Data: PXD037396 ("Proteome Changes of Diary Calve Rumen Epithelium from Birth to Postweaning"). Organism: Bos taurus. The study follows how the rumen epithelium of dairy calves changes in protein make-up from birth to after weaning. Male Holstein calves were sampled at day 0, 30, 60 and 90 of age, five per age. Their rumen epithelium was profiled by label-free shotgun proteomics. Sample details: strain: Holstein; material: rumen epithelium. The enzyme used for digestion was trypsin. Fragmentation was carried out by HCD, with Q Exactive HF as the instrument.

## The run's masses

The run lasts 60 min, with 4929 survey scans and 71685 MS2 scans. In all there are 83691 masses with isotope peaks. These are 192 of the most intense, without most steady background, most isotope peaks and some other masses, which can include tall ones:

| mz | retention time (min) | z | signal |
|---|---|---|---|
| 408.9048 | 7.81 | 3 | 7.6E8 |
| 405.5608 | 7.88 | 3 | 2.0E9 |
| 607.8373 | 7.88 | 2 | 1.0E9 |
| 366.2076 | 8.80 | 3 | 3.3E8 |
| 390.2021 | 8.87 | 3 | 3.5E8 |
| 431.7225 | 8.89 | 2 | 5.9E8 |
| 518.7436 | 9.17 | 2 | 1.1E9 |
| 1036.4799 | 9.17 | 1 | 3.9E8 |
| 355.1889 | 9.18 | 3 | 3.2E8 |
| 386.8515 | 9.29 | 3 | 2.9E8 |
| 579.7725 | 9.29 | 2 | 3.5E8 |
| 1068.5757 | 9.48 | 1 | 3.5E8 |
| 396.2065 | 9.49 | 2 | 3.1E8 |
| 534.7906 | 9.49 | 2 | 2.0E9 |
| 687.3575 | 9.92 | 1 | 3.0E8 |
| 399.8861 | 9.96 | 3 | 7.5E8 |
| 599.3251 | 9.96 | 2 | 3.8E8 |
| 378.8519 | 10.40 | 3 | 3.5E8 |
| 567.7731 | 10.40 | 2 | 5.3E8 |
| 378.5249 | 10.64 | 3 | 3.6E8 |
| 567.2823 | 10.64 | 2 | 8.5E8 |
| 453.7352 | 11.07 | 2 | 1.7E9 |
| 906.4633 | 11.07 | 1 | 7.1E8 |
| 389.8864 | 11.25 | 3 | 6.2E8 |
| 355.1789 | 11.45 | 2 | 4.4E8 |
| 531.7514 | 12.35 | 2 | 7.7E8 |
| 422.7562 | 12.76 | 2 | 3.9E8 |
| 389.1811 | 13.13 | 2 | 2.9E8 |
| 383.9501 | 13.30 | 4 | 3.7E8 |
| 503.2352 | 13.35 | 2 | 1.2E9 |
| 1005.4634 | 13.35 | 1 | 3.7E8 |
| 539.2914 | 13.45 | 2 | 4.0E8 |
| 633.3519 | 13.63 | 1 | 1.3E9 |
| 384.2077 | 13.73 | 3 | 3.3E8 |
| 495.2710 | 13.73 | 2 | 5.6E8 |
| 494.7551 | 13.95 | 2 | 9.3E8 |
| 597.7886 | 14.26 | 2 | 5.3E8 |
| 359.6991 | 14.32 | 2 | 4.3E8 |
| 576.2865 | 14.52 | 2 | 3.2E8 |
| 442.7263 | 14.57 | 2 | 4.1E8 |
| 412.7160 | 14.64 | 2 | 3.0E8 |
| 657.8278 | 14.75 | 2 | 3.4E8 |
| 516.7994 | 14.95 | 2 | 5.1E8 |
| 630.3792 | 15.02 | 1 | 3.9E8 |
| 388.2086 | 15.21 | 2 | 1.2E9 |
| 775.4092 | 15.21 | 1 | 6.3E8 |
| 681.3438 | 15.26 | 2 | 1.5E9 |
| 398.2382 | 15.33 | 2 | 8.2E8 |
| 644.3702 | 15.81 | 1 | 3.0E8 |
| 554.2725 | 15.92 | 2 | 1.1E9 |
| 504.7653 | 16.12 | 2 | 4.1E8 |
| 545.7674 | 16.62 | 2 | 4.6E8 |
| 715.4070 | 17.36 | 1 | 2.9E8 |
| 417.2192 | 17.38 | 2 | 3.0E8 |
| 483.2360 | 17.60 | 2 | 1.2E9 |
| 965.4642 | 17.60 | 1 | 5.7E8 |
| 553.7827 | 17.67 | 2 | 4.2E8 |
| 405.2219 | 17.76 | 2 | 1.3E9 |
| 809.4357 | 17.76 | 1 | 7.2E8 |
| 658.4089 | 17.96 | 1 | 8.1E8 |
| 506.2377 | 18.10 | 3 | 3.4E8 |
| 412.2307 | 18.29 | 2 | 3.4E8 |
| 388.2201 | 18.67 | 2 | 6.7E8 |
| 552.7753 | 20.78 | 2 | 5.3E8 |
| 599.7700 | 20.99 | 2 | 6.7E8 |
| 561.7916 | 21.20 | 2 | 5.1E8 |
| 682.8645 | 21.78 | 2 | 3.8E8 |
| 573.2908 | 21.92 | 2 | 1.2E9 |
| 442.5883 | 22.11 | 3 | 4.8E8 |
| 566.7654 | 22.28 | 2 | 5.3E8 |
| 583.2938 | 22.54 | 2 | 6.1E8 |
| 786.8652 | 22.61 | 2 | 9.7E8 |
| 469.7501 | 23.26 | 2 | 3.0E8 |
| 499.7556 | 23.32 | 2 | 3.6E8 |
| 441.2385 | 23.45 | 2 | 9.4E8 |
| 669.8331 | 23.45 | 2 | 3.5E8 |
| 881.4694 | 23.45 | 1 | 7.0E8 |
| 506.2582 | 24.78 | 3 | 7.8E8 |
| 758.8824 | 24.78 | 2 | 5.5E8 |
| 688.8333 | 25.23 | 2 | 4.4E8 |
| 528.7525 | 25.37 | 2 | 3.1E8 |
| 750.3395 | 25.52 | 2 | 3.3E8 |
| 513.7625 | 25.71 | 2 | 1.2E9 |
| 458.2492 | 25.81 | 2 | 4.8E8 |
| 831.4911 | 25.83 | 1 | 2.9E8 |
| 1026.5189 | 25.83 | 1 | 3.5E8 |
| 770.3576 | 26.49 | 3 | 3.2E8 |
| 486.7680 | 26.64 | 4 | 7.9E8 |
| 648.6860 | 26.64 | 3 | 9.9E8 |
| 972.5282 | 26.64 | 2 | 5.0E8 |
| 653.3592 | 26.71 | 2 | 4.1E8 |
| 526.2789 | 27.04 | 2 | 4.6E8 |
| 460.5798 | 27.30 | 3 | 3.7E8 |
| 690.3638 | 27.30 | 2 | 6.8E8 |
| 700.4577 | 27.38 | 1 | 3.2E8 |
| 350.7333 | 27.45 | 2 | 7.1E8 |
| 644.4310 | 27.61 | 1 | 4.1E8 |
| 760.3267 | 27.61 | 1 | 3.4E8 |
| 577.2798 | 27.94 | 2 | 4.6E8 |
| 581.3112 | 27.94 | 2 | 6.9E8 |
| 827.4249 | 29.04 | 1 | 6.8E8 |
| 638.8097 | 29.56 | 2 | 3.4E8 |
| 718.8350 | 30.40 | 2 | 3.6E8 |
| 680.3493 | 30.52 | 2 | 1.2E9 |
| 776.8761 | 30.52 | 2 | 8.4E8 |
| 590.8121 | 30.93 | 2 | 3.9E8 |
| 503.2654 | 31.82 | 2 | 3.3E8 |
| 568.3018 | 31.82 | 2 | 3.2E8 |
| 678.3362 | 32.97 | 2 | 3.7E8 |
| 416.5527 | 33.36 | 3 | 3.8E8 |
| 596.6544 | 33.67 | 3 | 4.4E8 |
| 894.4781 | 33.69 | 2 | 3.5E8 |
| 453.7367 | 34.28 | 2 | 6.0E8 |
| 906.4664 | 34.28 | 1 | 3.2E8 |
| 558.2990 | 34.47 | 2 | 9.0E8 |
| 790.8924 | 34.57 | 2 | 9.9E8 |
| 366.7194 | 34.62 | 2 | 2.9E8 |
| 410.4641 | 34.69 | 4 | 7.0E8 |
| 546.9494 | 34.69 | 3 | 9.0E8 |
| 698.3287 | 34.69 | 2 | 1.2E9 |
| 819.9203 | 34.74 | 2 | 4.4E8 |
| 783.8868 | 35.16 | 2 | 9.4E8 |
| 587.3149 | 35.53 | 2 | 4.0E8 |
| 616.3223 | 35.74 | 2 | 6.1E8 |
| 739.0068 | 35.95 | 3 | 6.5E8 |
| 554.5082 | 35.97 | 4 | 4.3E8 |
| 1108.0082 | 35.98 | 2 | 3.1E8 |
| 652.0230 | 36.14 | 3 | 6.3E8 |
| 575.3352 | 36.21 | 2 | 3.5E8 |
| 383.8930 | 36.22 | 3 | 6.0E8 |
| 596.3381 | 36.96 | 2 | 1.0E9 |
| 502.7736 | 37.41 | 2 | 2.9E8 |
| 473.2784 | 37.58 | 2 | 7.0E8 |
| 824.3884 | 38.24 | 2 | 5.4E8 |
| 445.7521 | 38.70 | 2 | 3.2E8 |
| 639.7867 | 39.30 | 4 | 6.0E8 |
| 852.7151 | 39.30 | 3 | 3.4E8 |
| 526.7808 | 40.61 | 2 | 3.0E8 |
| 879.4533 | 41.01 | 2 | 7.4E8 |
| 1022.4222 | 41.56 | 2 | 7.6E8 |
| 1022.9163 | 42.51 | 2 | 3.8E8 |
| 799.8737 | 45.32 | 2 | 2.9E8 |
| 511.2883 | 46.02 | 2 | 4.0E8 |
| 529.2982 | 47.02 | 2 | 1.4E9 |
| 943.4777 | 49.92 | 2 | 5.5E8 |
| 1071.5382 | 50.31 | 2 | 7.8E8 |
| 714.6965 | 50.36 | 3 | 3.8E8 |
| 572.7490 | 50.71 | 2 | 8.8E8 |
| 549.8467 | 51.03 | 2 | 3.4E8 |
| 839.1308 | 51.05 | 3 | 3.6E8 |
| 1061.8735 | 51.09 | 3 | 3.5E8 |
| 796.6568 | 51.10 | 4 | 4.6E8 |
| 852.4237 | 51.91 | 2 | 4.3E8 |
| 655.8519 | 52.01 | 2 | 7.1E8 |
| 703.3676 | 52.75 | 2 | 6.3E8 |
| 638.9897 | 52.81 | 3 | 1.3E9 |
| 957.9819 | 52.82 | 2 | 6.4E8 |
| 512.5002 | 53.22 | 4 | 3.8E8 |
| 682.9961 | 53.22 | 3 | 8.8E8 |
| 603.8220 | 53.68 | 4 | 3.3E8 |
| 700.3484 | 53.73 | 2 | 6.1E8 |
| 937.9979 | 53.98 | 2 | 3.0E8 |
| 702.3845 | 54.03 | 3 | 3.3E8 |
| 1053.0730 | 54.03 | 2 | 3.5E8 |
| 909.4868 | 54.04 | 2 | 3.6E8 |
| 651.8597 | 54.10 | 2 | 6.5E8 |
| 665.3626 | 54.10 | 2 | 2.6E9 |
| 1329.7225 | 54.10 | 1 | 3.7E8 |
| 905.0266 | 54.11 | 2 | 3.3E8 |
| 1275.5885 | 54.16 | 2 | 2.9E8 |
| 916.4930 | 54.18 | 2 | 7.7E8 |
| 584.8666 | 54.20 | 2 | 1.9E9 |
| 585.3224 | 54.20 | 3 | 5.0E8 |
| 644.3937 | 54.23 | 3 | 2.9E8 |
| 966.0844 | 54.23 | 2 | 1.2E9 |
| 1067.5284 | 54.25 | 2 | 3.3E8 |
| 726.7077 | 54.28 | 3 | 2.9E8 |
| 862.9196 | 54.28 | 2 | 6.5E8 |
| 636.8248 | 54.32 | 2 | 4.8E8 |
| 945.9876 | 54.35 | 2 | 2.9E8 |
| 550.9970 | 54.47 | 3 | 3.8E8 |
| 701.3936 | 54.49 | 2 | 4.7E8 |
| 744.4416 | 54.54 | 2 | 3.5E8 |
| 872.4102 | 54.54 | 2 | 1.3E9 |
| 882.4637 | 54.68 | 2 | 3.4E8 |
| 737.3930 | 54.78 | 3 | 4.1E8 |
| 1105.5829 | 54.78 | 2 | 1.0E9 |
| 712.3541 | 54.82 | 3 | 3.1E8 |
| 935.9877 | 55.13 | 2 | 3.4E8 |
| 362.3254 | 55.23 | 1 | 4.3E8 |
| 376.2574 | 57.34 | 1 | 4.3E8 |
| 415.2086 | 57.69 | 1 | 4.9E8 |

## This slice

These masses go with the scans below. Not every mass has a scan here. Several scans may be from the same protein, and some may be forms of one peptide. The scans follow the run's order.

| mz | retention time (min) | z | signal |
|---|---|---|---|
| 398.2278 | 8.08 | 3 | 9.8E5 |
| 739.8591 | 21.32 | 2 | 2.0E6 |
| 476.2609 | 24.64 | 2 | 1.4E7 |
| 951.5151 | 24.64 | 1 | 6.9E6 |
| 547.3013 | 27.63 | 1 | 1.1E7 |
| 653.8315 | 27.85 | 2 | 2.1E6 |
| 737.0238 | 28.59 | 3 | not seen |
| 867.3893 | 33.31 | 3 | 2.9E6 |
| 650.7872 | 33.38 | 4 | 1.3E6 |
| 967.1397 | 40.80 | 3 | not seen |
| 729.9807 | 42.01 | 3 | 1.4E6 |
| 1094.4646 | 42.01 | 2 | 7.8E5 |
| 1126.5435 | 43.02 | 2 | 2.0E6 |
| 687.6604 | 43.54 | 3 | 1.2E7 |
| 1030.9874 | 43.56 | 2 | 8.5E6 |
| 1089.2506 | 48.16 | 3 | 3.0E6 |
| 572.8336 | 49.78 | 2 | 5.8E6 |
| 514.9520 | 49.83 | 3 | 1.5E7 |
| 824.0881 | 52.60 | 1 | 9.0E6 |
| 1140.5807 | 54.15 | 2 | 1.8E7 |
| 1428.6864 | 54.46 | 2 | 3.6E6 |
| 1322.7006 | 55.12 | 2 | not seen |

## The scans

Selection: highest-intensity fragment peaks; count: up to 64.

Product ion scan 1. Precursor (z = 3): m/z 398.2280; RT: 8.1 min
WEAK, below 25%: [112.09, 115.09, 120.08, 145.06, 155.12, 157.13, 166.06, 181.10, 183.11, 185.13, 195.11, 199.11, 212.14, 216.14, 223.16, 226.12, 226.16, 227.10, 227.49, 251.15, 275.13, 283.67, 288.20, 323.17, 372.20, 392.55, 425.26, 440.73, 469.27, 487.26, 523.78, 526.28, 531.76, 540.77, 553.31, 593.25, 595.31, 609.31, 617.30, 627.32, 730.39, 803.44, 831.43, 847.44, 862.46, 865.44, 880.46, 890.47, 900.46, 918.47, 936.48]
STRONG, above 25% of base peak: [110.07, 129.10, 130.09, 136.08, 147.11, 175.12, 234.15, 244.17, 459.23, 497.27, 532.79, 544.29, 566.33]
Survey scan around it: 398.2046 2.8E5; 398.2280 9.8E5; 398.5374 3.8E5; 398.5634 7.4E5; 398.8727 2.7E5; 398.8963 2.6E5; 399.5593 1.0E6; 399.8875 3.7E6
Top candidate: KALERPYTSK
Match confidence: very strong
Assignments:
147.11: y(1)
234.15: y(2)
595.31: y(5)
880.46: y(7)
440.73: y(7) 2+
497.27: y(8) 2+
532.79: y(9) 2+
523.78: b(9) 2+
129.10: y(1)-H2O
130.09: y(1)-NH3
216.14: y(2)-H2O
183.11: b(2)-NH3
392.55: parent-NH3 3+
112.09: immonium R-NH3
136.08: immonium Y

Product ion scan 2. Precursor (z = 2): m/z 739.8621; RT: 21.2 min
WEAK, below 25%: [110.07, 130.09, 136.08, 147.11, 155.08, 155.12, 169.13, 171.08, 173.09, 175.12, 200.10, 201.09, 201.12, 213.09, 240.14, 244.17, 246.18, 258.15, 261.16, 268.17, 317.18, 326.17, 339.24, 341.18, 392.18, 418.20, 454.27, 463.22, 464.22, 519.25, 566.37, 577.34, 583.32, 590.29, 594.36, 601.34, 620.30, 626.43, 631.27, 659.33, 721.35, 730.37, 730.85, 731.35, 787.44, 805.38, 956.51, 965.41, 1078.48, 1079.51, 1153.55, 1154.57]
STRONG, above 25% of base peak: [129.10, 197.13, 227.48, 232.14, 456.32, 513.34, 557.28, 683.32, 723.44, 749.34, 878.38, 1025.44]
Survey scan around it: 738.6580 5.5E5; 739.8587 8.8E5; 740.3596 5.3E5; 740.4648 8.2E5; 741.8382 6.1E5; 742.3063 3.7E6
Top candidate: [Delta:H(2)C(2)]-LGEKFEETTADGR
Match confidence: moderate
Assignments:
175.12: y(1)
232.14: y(2)
418.20: y(4)
519.25: y(5)
620.30: y(6)
749.34: y(7)
878.38: y(8)
1025.44: y(9)
1153.55: y(10)
197.13: b(2)
326.17: b(3)
454.27: b(4)
601.34: b(5)
730.37: b(6)
583.32: b(5)-H2O
169.13: a(2)
730.85: parent-H2O 2+
731.35: parent-NH3 2+
155.08: internal-TA-H2O
173.09: internal-TA
240.14: internal-EK-H2O
258.15: internal-EK

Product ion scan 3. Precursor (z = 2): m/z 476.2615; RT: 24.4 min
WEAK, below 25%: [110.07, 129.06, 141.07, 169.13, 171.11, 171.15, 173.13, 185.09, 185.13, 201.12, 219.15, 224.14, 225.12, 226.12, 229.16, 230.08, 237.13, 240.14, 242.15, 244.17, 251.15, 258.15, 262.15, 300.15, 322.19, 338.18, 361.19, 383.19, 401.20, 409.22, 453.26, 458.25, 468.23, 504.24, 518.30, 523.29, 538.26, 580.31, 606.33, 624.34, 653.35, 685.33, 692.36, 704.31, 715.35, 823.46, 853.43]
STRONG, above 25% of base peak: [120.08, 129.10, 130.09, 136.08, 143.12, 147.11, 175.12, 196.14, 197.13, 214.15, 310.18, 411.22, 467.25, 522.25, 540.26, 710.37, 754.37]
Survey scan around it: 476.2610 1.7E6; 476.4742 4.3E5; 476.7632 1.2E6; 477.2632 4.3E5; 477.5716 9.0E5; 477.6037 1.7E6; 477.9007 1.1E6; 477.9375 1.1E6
Top candidate: QLGLETYK
Match confidence: very strong
Assignments:
147.11: y(1)
310.18: y(2)
411.22: y(3)
540.26: y(4)
653.35: y(5)
710.37: y(6)
823.46: y(7)
242.15: b(2)
129.10: y(1)-H2O
130.09: y(1)-NH3
692.36: y(6)-H2O
224.14: b(2)-H2O
225.12: b(2)-NH3
523.29: b(5)-H2O
624.34: b(6)-H2O
214.15: a(2)
467.25: parent-H2O 2+
143.12: internal-LG-CO
171.11: internal-LG
300.15: internal-GLE
401.20: internal-GLET
136.08: immonium Y

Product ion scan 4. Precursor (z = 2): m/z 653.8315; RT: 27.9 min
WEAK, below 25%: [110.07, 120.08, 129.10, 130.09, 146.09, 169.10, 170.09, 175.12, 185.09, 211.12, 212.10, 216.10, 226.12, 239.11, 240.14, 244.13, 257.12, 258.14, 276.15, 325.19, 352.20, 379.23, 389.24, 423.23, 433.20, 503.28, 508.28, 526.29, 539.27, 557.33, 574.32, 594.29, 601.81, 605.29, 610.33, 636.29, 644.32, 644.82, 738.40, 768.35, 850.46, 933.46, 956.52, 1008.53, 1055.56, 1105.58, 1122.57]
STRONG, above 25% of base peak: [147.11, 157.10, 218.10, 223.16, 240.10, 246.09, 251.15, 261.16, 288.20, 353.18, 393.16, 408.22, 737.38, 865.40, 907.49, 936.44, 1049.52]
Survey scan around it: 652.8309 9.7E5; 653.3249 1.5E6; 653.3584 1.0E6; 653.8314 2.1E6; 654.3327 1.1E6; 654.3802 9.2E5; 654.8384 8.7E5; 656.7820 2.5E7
Top candidate: SPNTGLYANLEK
Match confidence: very strong
Assignments:
147.11: y(1)
276.15: y(2)
389.24: y(3)
503.28: y(4)
574.32: y(5)
737.38: y(6)
850.46: y(7)
907.49: y(8)
1008.53: y(9)
1122.57: y(10)
610.33: y(11) 2+
185.09: b(2)
129.10: y(1)-H2O
130.09: y(1)-NH3
258.14: y(2)-H2O
157.10: a(2)
Apparently also in the isolation window: QQLAPYSDDLR/2 at m/z 653.32, with y(1) 175.12, b(2) 257.12, y(2) 288.20, y(5) 605.29, y(6) 768.35, y(7) 865.40, y(8) 936.44, y(9) 1049.52

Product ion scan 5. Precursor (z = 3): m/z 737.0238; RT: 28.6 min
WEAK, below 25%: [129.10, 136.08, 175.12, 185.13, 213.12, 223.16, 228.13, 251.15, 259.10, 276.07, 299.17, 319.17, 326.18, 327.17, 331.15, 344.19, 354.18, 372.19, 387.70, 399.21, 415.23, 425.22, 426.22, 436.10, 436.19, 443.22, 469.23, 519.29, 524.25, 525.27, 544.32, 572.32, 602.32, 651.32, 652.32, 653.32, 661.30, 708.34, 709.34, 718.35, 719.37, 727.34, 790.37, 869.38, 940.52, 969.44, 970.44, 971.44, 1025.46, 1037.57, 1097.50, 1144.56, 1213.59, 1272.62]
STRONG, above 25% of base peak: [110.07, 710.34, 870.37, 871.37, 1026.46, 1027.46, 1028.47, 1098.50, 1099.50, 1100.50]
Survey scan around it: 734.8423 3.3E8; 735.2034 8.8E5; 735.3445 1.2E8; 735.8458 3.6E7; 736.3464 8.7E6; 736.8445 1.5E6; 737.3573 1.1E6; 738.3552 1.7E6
Top candidate: HIDSAHLYQN[Deamidated]EEQVGQAIR
Match confidence: moderate
Competing matches: HIDSAHLYQNEEQ[Deamidated]VGQAIR (very weak)
Positional isomers that this scan does not fully resolve.
Assignments for the first candidate:
175.12: y(1)
544.32: y(5)
1144.56: y(10)
1272.62: y(11)
718.35: y(12) 2+
251.15: b(2)
524.25: b(5)
661.30: b(6)
331.15: b(6) 2+
387.70: b(7) 2+
469.23: b(8) 2+
709.34: y(12)-H2O 2+
971.44: y(17)-NH3 2+
223.16: a(2)
110.07: immonium H
136.08: immonium Y

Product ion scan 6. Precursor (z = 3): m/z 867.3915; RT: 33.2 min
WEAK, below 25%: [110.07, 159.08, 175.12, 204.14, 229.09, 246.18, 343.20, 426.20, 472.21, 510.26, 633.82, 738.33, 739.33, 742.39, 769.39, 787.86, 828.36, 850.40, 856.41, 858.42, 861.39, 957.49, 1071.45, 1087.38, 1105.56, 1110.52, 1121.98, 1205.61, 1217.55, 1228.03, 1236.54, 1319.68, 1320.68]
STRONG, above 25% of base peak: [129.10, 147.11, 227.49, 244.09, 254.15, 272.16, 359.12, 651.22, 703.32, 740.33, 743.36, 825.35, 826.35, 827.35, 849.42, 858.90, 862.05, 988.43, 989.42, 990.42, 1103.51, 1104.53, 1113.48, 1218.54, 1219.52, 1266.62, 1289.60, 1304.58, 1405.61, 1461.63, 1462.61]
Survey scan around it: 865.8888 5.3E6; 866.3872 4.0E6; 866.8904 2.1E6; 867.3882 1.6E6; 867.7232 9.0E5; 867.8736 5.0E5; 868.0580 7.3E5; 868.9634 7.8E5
Top candidate: KTQTVC[Carbamidomethyl]NFTDGALVQHQEWDGK, carrying a potassium ion in place of a proton (+37.956 Da) at an undetermined site
Match confidence: weak
Assignments:
147.11: y(1)
204.14: y(2)
1405.61: y(12)
703.32: y(12) 2+
1071.45: y(18) 2+
1121.98: y(19) 2+
1236.54: y(21) 2+
129.10: y(1)-H2O
1113.48: y(19)-NH3 2+
1228.03: y(21)-NH3 2+
1218.54: b(21)-H2O 2+
861.39: parent-H2O 3+
110.07: immonium H

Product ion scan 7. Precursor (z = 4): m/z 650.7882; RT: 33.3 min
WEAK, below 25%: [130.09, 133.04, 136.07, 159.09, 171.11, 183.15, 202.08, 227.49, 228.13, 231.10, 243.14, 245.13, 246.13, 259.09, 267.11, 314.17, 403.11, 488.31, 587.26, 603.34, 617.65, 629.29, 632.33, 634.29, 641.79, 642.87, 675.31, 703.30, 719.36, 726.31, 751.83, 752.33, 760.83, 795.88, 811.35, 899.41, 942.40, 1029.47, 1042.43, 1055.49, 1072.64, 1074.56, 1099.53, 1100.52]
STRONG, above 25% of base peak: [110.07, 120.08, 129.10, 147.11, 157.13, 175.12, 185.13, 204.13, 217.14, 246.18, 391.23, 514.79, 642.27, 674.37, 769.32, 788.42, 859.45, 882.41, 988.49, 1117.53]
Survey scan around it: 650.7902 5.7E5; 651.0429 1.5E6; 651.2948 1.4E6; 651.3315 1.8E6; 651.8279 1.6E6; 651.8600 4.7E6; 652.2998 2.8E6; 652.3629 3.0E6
Top candidate: KTQTVC[Carbamidomethyl]NFTDGALVQHQEWDGK + a calcium ion in place of two protons (+37.947 Da) (site open)
Match confidence: weak
Assignments:
147.11: y(1)
204.13: y(2)
634.29: y(5)
899.41: y(7)
760.83: y(13) 2+
811.35: y(14) 2+
129.10: y(1)-H2O
130.09: y(1)-NH3
751.83: y(13)-H2O 2+
110.07: immonium H
120.08: immonium F
133.04: immonium C(cam)
159.09: immonium W
752.33: y(13)-H2O 2+ isotope

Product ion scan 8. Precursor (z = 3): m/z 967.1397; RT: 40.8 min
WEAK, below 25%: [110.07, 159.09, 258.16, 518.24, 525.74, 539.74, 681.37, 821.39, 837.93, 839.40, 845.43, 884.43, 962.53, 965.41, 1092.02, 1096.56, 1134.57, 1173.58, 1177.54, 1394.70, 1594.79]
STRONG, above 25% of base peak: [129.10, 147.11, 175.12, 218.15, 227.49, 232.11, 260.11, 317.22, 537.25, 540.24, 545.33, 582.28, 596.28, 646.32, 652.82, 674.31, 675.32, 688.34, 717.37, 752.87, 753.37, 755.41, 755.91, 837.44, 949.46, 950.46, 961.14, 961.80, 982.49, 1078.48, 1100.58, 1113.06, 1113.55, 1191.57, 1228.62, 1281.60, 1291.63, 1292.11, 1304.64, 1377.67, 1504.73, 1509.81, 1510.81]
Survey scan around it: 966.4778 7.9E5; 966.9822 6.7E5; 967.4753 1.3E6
Top candidate: WVGGHHPC[Carbamidomethyl]FIIAEIGQNHQGDLDVAK via the M+1 peak
Match confidence: very strong
Assignments:
147.11: y(1)
218.15: y(2)
317.22: y(3)
545.33: y(5)
717.37: y(7)
845.43: y(8)
982.49: y(9)
1096.56: y(10)
1281.60: y(12)
1394.70: y(13)
1594.79: y(15)
1113.06: y(20) 2+
537.25: b(5)
674.31: b(6)
1078.48: b(9)
539.74: b(9) 2+
1191.57: b(10)
596.28: b(10) 2+
1304.64: b(11)
652.82: b(11) 2+
688.34: b(12) 2+
1504.73: b(13)
752.87: b(13) 2+
1177.54: b(21) 2+
1291.63: b(23) 2+
129.10: y(1)-H2O
1377.67: y(13)-NH3
753.37: b(7)-H2O
950.46: b(17)-NH3 2+
258.16: a(2)
646.32: a(6)
961.14: parent-NH3 3+
518.24: internal-PC[Carbamidomethyl]FI
110.07: immonium H
159.09: immonium W
540.24: b(9) 2+ isotope

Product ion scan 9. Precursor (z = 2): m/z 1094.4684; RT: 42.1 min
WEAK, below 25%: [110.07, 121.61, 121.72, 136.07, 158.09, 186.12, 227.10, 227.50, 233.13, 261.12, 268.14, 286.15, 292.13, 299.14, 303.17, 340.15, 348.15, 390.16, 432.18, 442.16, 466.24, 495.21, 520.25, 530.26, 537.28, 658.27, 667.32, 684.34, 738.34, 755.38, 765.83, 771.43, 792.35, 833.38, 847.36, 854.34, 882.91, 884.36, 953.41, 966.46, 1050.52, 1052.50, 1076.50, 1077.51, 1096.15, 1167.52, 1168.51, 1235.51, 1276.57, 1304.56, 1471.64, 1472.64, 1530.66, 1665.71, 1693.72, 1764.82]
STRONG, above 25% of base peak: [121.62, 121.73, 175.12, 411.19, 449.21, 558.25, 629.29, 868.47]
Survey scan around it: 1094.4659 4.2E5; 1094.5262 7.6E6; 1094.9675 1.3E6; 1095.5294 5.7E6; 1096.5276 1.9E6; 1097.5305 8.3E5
Top candidate: YYDFQHVVDHPEYPYSE
Match confidence: strong
Assignments:
495.21: y(4)
658.27: y(5)
884.36: y(7)
1235.51: y(10)
1471.64: y(12)
442.16: b(3)
854.34: b(6)
953.41: b(7)
1304.56: b(10)
1530.66: b(12)
765.83: b(12) 2+
1693.72: b(13)
847.36: b(13) 2+
299.14: a(2)
1276.57: a(10)
110.07: immonium H
136.07: immonium Y
1472.64: y(12) isotope

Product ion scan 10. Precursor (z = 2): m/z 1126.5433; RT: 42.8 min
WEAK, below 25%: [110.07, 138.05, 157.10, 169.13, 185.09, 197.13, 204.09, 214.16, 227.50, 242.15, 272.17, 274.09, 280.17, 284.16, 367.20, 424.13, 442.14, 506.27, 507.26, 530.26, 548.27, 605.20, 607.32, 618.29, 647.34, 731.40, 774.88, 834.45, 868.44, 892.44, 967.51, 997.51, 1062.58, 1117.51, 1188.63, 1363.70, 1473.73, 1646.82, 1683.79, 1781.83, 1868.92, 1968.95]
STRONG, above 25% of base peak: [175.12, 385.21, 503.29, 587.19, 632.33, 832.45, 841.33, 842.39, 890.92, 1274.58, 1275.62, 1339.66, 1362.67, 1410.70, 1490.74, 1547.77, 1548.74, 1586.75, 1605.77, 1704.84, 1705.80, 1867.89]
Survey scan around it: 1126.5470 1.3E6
Top candidate: SPVTYVDQSSENITVETLNR
Match confidence: strong
Assignments:
175.12: y(1)
503.29: y(4)
632.33: y(5)
731.40: y(6)
832.45: y(7)
1188.63: y(10)
1362.67: y(12)
1490.74: y(13)
1605.77: y(14)
1704.84: y(15)
1867.89: y(16)
1968.95: y(17)
185.09: b(2)
284.16: b(3)
385.21: b(4)
548.27: b(5)
647.34: b(6)
1473.73: y(13)-NH3
367.20: b(4)-H2O
530.26: b(5)-H2O
157.10: a(2)

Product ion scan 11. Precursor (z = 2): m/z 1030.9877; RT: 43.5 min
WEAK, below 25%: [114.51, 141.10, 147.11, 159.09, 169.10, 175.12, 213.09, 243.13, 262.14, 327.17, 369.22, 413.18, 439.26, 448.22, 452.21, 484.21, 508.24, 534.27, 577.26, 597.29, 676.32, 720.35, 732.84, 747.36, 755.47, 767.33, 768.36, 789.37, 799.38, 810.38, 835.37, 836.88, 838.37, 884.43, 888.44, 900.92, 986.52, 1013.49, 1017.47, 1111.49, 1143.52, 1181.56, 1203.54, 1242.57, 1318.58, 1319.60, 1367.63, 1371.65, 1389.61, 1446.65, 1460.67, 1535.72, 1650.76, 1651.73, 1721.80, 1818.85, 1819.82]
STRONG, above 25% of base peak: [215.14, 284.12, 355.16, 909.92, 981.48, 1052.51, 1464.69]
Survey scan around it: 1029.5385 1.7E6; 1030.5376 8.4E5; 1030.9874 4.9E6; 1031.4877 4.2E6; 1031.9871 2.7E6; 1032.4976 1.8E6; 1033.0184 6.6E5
Top candidate: EIPADAPWEAPHAVEWDK
Match confidence: very strong
Assignments:
147.11: y(1)
262.14: y(2)
448.22: y(3)
577.26: y(4)
676.32: y(5)
747.36: y(6)
884.43: y(7)
981.48: y(8)
1052.51: y(9)
1181.56: y(10)
1367.63: y(11)
1464.69: y(12)
732.84: y(12) 2+
1535.72: y(13)
768.36: y(13) 2+
1650.76: y(14)
1721.80: y(15)
1818.85: y(16)
909.92: y(16) 2+
243.13: b(2)
597.29: b(6)
900.92: y(16)-H2O 2+
508.24: b(5)-H2O
215.14: a(2)
141.10: internal-PA-CO
169.10: internal-PA
284.12: internal-PAD
355.16: internal-PADA
413.18: internal-PWE
452.21: internal-PADAP
534.27: internal-PHAVE
720.35: internal-PHAVEW
159.09: immonium W

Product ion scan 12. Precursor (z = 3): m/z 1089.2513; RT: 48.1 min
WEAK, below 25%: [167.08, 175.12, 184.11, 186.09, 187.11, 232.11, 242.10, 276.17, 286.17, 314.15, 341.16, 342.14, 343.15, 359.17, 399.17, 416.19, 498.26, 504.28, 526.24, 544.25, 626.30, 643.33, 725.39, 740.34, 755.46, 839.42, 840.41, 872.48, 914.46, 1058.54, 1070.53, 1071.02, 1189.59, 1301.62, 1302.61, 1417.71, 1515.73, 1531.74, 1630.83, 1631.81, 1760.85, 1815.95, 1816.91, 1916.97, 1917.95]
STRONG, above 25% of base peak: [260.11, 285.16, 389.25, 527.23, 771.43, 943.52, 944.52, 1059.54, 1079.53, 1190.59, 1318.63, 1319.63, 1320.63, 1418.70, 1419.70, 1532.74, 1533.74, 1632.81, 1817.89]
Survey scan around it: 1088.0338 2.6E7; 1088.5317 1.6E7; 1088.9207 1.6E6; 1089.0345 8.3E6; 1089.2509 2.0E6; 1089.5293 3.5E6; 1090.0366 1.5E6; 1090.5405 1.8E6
Top candidate: no peptide assigned

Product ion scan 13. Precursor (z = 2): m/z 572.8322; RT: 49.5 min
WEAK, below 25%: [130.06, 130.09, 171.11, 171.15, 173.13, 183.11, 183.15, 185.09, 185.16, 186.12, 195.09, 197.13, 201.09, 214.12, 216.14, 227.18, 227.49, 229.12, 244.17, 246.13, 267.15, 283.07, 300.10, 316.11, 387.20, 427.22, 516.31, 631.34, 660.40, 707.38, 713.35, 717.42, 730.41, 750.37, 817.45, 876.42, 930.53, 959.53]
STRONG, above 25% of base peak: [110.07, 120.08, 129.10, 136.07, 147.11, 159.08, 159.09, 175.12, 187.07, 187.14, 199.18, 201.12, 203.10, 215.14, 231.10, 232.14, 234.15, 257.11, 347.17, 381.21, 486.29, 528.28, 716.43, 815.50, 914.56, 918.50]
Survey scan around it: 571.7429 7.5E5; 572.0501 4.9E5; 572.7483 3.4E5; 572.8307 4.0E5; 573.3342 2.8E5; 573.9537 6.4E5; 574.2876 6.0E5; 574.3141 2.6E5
Top candidate: TEVVSLLLDR
Match confidence: strong
Assignments:
175.12: y(1)
516.31: y(4)
716.43: y(6)
815.50: y(7)
914.56: y(8)
231.10: b(2)
203.10: a(2)

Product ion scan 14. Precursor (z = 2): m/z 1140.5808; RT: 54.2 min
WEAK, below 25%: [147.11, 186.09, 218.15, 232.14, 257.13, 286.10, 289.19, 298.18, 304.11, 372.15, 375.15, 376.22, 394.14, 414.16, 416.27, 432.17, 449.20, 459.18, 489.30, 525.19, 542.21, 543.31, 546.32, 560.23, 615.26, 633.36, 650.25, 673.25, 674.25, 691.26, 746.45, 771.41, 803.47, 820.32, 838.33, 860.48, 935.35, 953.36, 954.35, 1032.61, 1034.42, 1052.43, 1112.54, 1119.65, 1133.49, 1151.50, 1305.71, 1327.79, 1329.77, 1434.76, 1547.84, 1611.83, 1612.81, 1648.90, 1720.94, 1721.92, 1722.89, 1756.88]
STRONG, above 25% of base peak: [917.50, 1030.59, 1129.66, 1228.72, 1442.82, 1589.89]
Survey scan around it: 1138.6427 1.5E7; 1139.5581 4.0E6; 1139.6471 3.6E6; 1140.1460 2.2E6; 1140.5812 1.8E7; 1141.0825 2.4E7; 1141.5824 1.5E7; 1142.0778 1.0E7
Top candidate: TSDAGQMFDVVVIGGGISGLSAAK
Match confidence: very strong
Assignments:
147.11: y(1)
218.15: y(2)
289.19: y(3)
376.22: y(4)
489.30: y(5)
546.32: y(6)
633.36: y(7)
860.48: y(10)
917.50: y(11)
1030.59: y(12)
1129.66: y(13)
1228.72: y(14)
1327.79: y(15)
1442.82: y(16)
1589.89: y(17)
1720.94: y(18)
304.11: b(3)
375.15: b(4)
432.17: b(5)
560.23: b(6)
838.33: b(8)
953.36: b(9)
1052.43: b(10)
1151.50: b(11)
286.10: b(3)-H2O
414.16: b(5)-H2O
673.25: b(7)-H2O
674.25: b(7)-NH3
820.32: b(8)-H2O
935.35: b(9)-H2O
1034.42: b(10)-H2O
1133.49: b(11)-H2O
186.09: internal-GQ
257.13: internal-AGQ
394.14: internal-MFD

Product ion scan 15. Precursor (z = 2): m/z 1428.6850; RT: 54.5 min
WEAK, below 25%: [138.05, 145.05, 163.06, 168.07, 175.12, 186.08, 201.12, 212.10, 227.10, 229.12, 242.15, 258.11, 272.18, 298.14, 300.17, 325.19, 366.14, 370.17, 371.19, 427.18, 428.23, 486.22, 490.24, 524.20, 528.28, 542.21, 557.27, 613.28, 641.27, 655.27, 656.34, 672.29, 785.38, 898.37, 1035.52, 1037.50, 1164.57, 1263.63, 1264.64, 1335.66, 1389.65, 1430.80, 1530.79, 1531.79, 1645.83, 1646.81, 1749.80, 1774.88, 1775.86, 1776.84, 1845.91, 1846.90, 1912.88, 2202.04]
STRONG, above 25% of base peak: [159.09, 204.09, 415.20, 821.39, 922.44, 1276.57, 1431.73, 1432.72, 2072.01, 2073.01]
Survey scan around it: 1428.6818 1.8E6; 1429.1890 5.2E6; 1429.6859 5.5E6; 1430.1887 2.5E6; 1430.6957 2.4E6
Top candidate: DIWIQEPEAEDVPAVEITPSFWER
Match confidence: very strong
Assignments:
175.12: y(1)
490.24: y(3)
821.39: y(6)
922.44: y(7)
1035.52: y(8)
1164.57: y(9)
1263.63: y(10)
1431.73: y(12)
1530.79: y(13)
1645.83: y(14)
1845.91: y(16)
2072.01: y(18)
229.12: b(2)
415.20: b(3)
528.28: b(4)
656.34: b(5)
785.38: b(6)
201.12: a(2)
227.10: internal-EP
242.15: internal-IQ
258.11: internal-QE
272.18: internal-IW-CO
298.14: internal-PEA
300.17: internal-IW
427.18: internal-EPEA
542.21: internal-PEAED
557.27: internal-WIQE
641.27: internal-PEAEDV
159.09: immonium W
1264.64: y(10) isotope
1432.72: y(12) isotope
1531.79: y(13) isotope
1846.90: y(16) isotope
2073.01: y(18) isotope

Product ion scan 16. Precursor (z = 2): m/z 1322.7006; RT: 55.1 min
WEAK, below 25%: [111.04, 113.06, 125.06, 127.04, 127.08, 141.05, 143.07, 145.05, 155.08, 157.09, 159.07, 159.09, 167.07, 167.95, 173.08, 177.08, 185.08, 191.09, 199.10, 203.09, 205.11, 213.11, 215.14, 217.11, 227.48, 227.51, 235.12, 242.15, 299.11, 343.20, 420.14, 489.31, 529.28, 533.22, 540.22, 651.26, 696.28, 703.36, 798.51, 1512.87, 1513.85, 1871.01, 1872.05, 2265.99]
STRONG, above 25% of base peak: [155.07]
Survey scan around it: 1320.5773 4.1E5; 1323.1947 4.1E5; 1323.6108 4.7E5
Top candidate: TLQWMNPNFPFLLEDPVLSAIAK
Match confidence: strong
Assignments:
489.31: y(5)
798.51: y(8)
1512.87: y(14)
1871.01: y(17)
215.14: b(2)
343.20: b(3)
529.28: b(4)
159.09: immonium W

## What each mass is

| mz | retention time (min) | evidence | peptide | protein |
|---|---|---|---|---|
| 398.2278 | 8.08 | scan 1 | KALERPYTSK | NANS |
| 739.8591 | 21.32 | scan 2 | [Delta:H(2)C(2)]-LGEKFEETTADGR (uncertain) | FABP5, if the peptide is right |
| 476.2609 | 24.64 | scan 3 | QLGLETYK | MAOA |
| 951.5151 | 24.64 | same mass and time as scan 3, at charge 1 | QLGLETYK | MAOA |
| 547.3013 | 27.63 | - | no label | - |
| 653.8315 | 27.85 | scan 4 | SPNTGLYANLEK | SIRT2 |
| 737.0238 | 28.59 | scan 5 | HIDSAHLYQN[Deamidated]EEQVGQAIR (uncertain) | NADP-dependent oxidoreductase domain-containing protein (A0AAA9SSS7), if the peptide is right |
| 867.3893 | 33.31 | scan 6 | KTQTVC[Carbamidomethyl]NFTDGALVQHQEWDGK with a potassium ion in place of a proton (+37.956 Da) (unlocalised) (only a guess) | FABP5, if the peptide is right |
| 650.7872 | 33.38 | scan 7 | KTQTVC[Carbamidomethyl]NFTDGALVQHQEWDGK with a calcium ion in place of two protons (+37.947 Da); the site is not settled (only a guess) | FABP5, if the peptide is right |
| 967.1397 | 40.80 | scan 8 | WVGGHHPC[Carbamidomethyl]FIIAEIGQNHQGDLDVAK via the M+1 peak | NANS |
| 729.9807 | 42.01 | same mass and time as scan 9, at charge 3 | YYDFQHVVDHPEYPYSE | NADP-dependent oxidoreductase domain-containing protein (A0AAA9SSS7) |
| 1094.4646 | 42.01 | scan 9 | YYDFQHVVDHPEYPYSE | NADP-dependent oxidoreductase domain-containing protein (A0AAA9SSS7) |
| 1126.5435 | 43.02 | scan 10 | SPVTYVDQSSENITVETLNR | MAOA |
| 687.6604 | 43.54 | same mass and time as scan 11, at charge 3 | EIPADAPWEAPHAVEWDK | MAOA |
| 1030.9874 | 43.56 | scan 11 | EIPADAPWEAPHAVEWDK | MAOA |
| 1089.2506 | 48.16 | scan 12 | no label | - |
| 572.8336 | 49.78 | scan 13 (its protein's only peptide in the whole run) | TEVVSLLLDR | ANKRD17 (rests on one peptide) |
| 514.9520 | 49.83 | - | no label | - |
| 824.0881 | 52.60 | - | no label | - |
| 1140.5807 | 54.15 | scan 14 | TSDAGQMFDVVVIGGGISGLSAAK | MAOA |
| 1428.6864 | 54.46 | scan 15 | DIWIQEPEAEDVPAVEITPSFWER | MAOA |
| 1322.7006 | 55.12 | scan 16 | TLQWMNPNFPFLLEDPVLSAIAK | NADP-dependent oxidoreductase domain-containing protein (A0AAA9SSS7) |

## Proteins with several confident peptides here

- Scans 1 and 8: 2 peptides of N-acetylneuraminate-9-phosphate synthase (NANS, Q1RMX7). These scans cover residues 12-37 and 65-74 of its 359 residues.
- Scans 3, 10, 11, 14 and 15: 5 peptides of Amine oxidase [flavin-containing] A (MAOA, P21398). These scans cover residues 7-30, 83-90, 137-154, 242-261 and 470-493 of its 527 residues.
- Scans 9 and 16: 2 peptides of NADP-dependent oxidoreductase domain-containing protein (LOC527068, A0AAA9SSS7). These scans cover residues 224-246 and 305-321 of its 323 residues. Scan 5 may belong here too.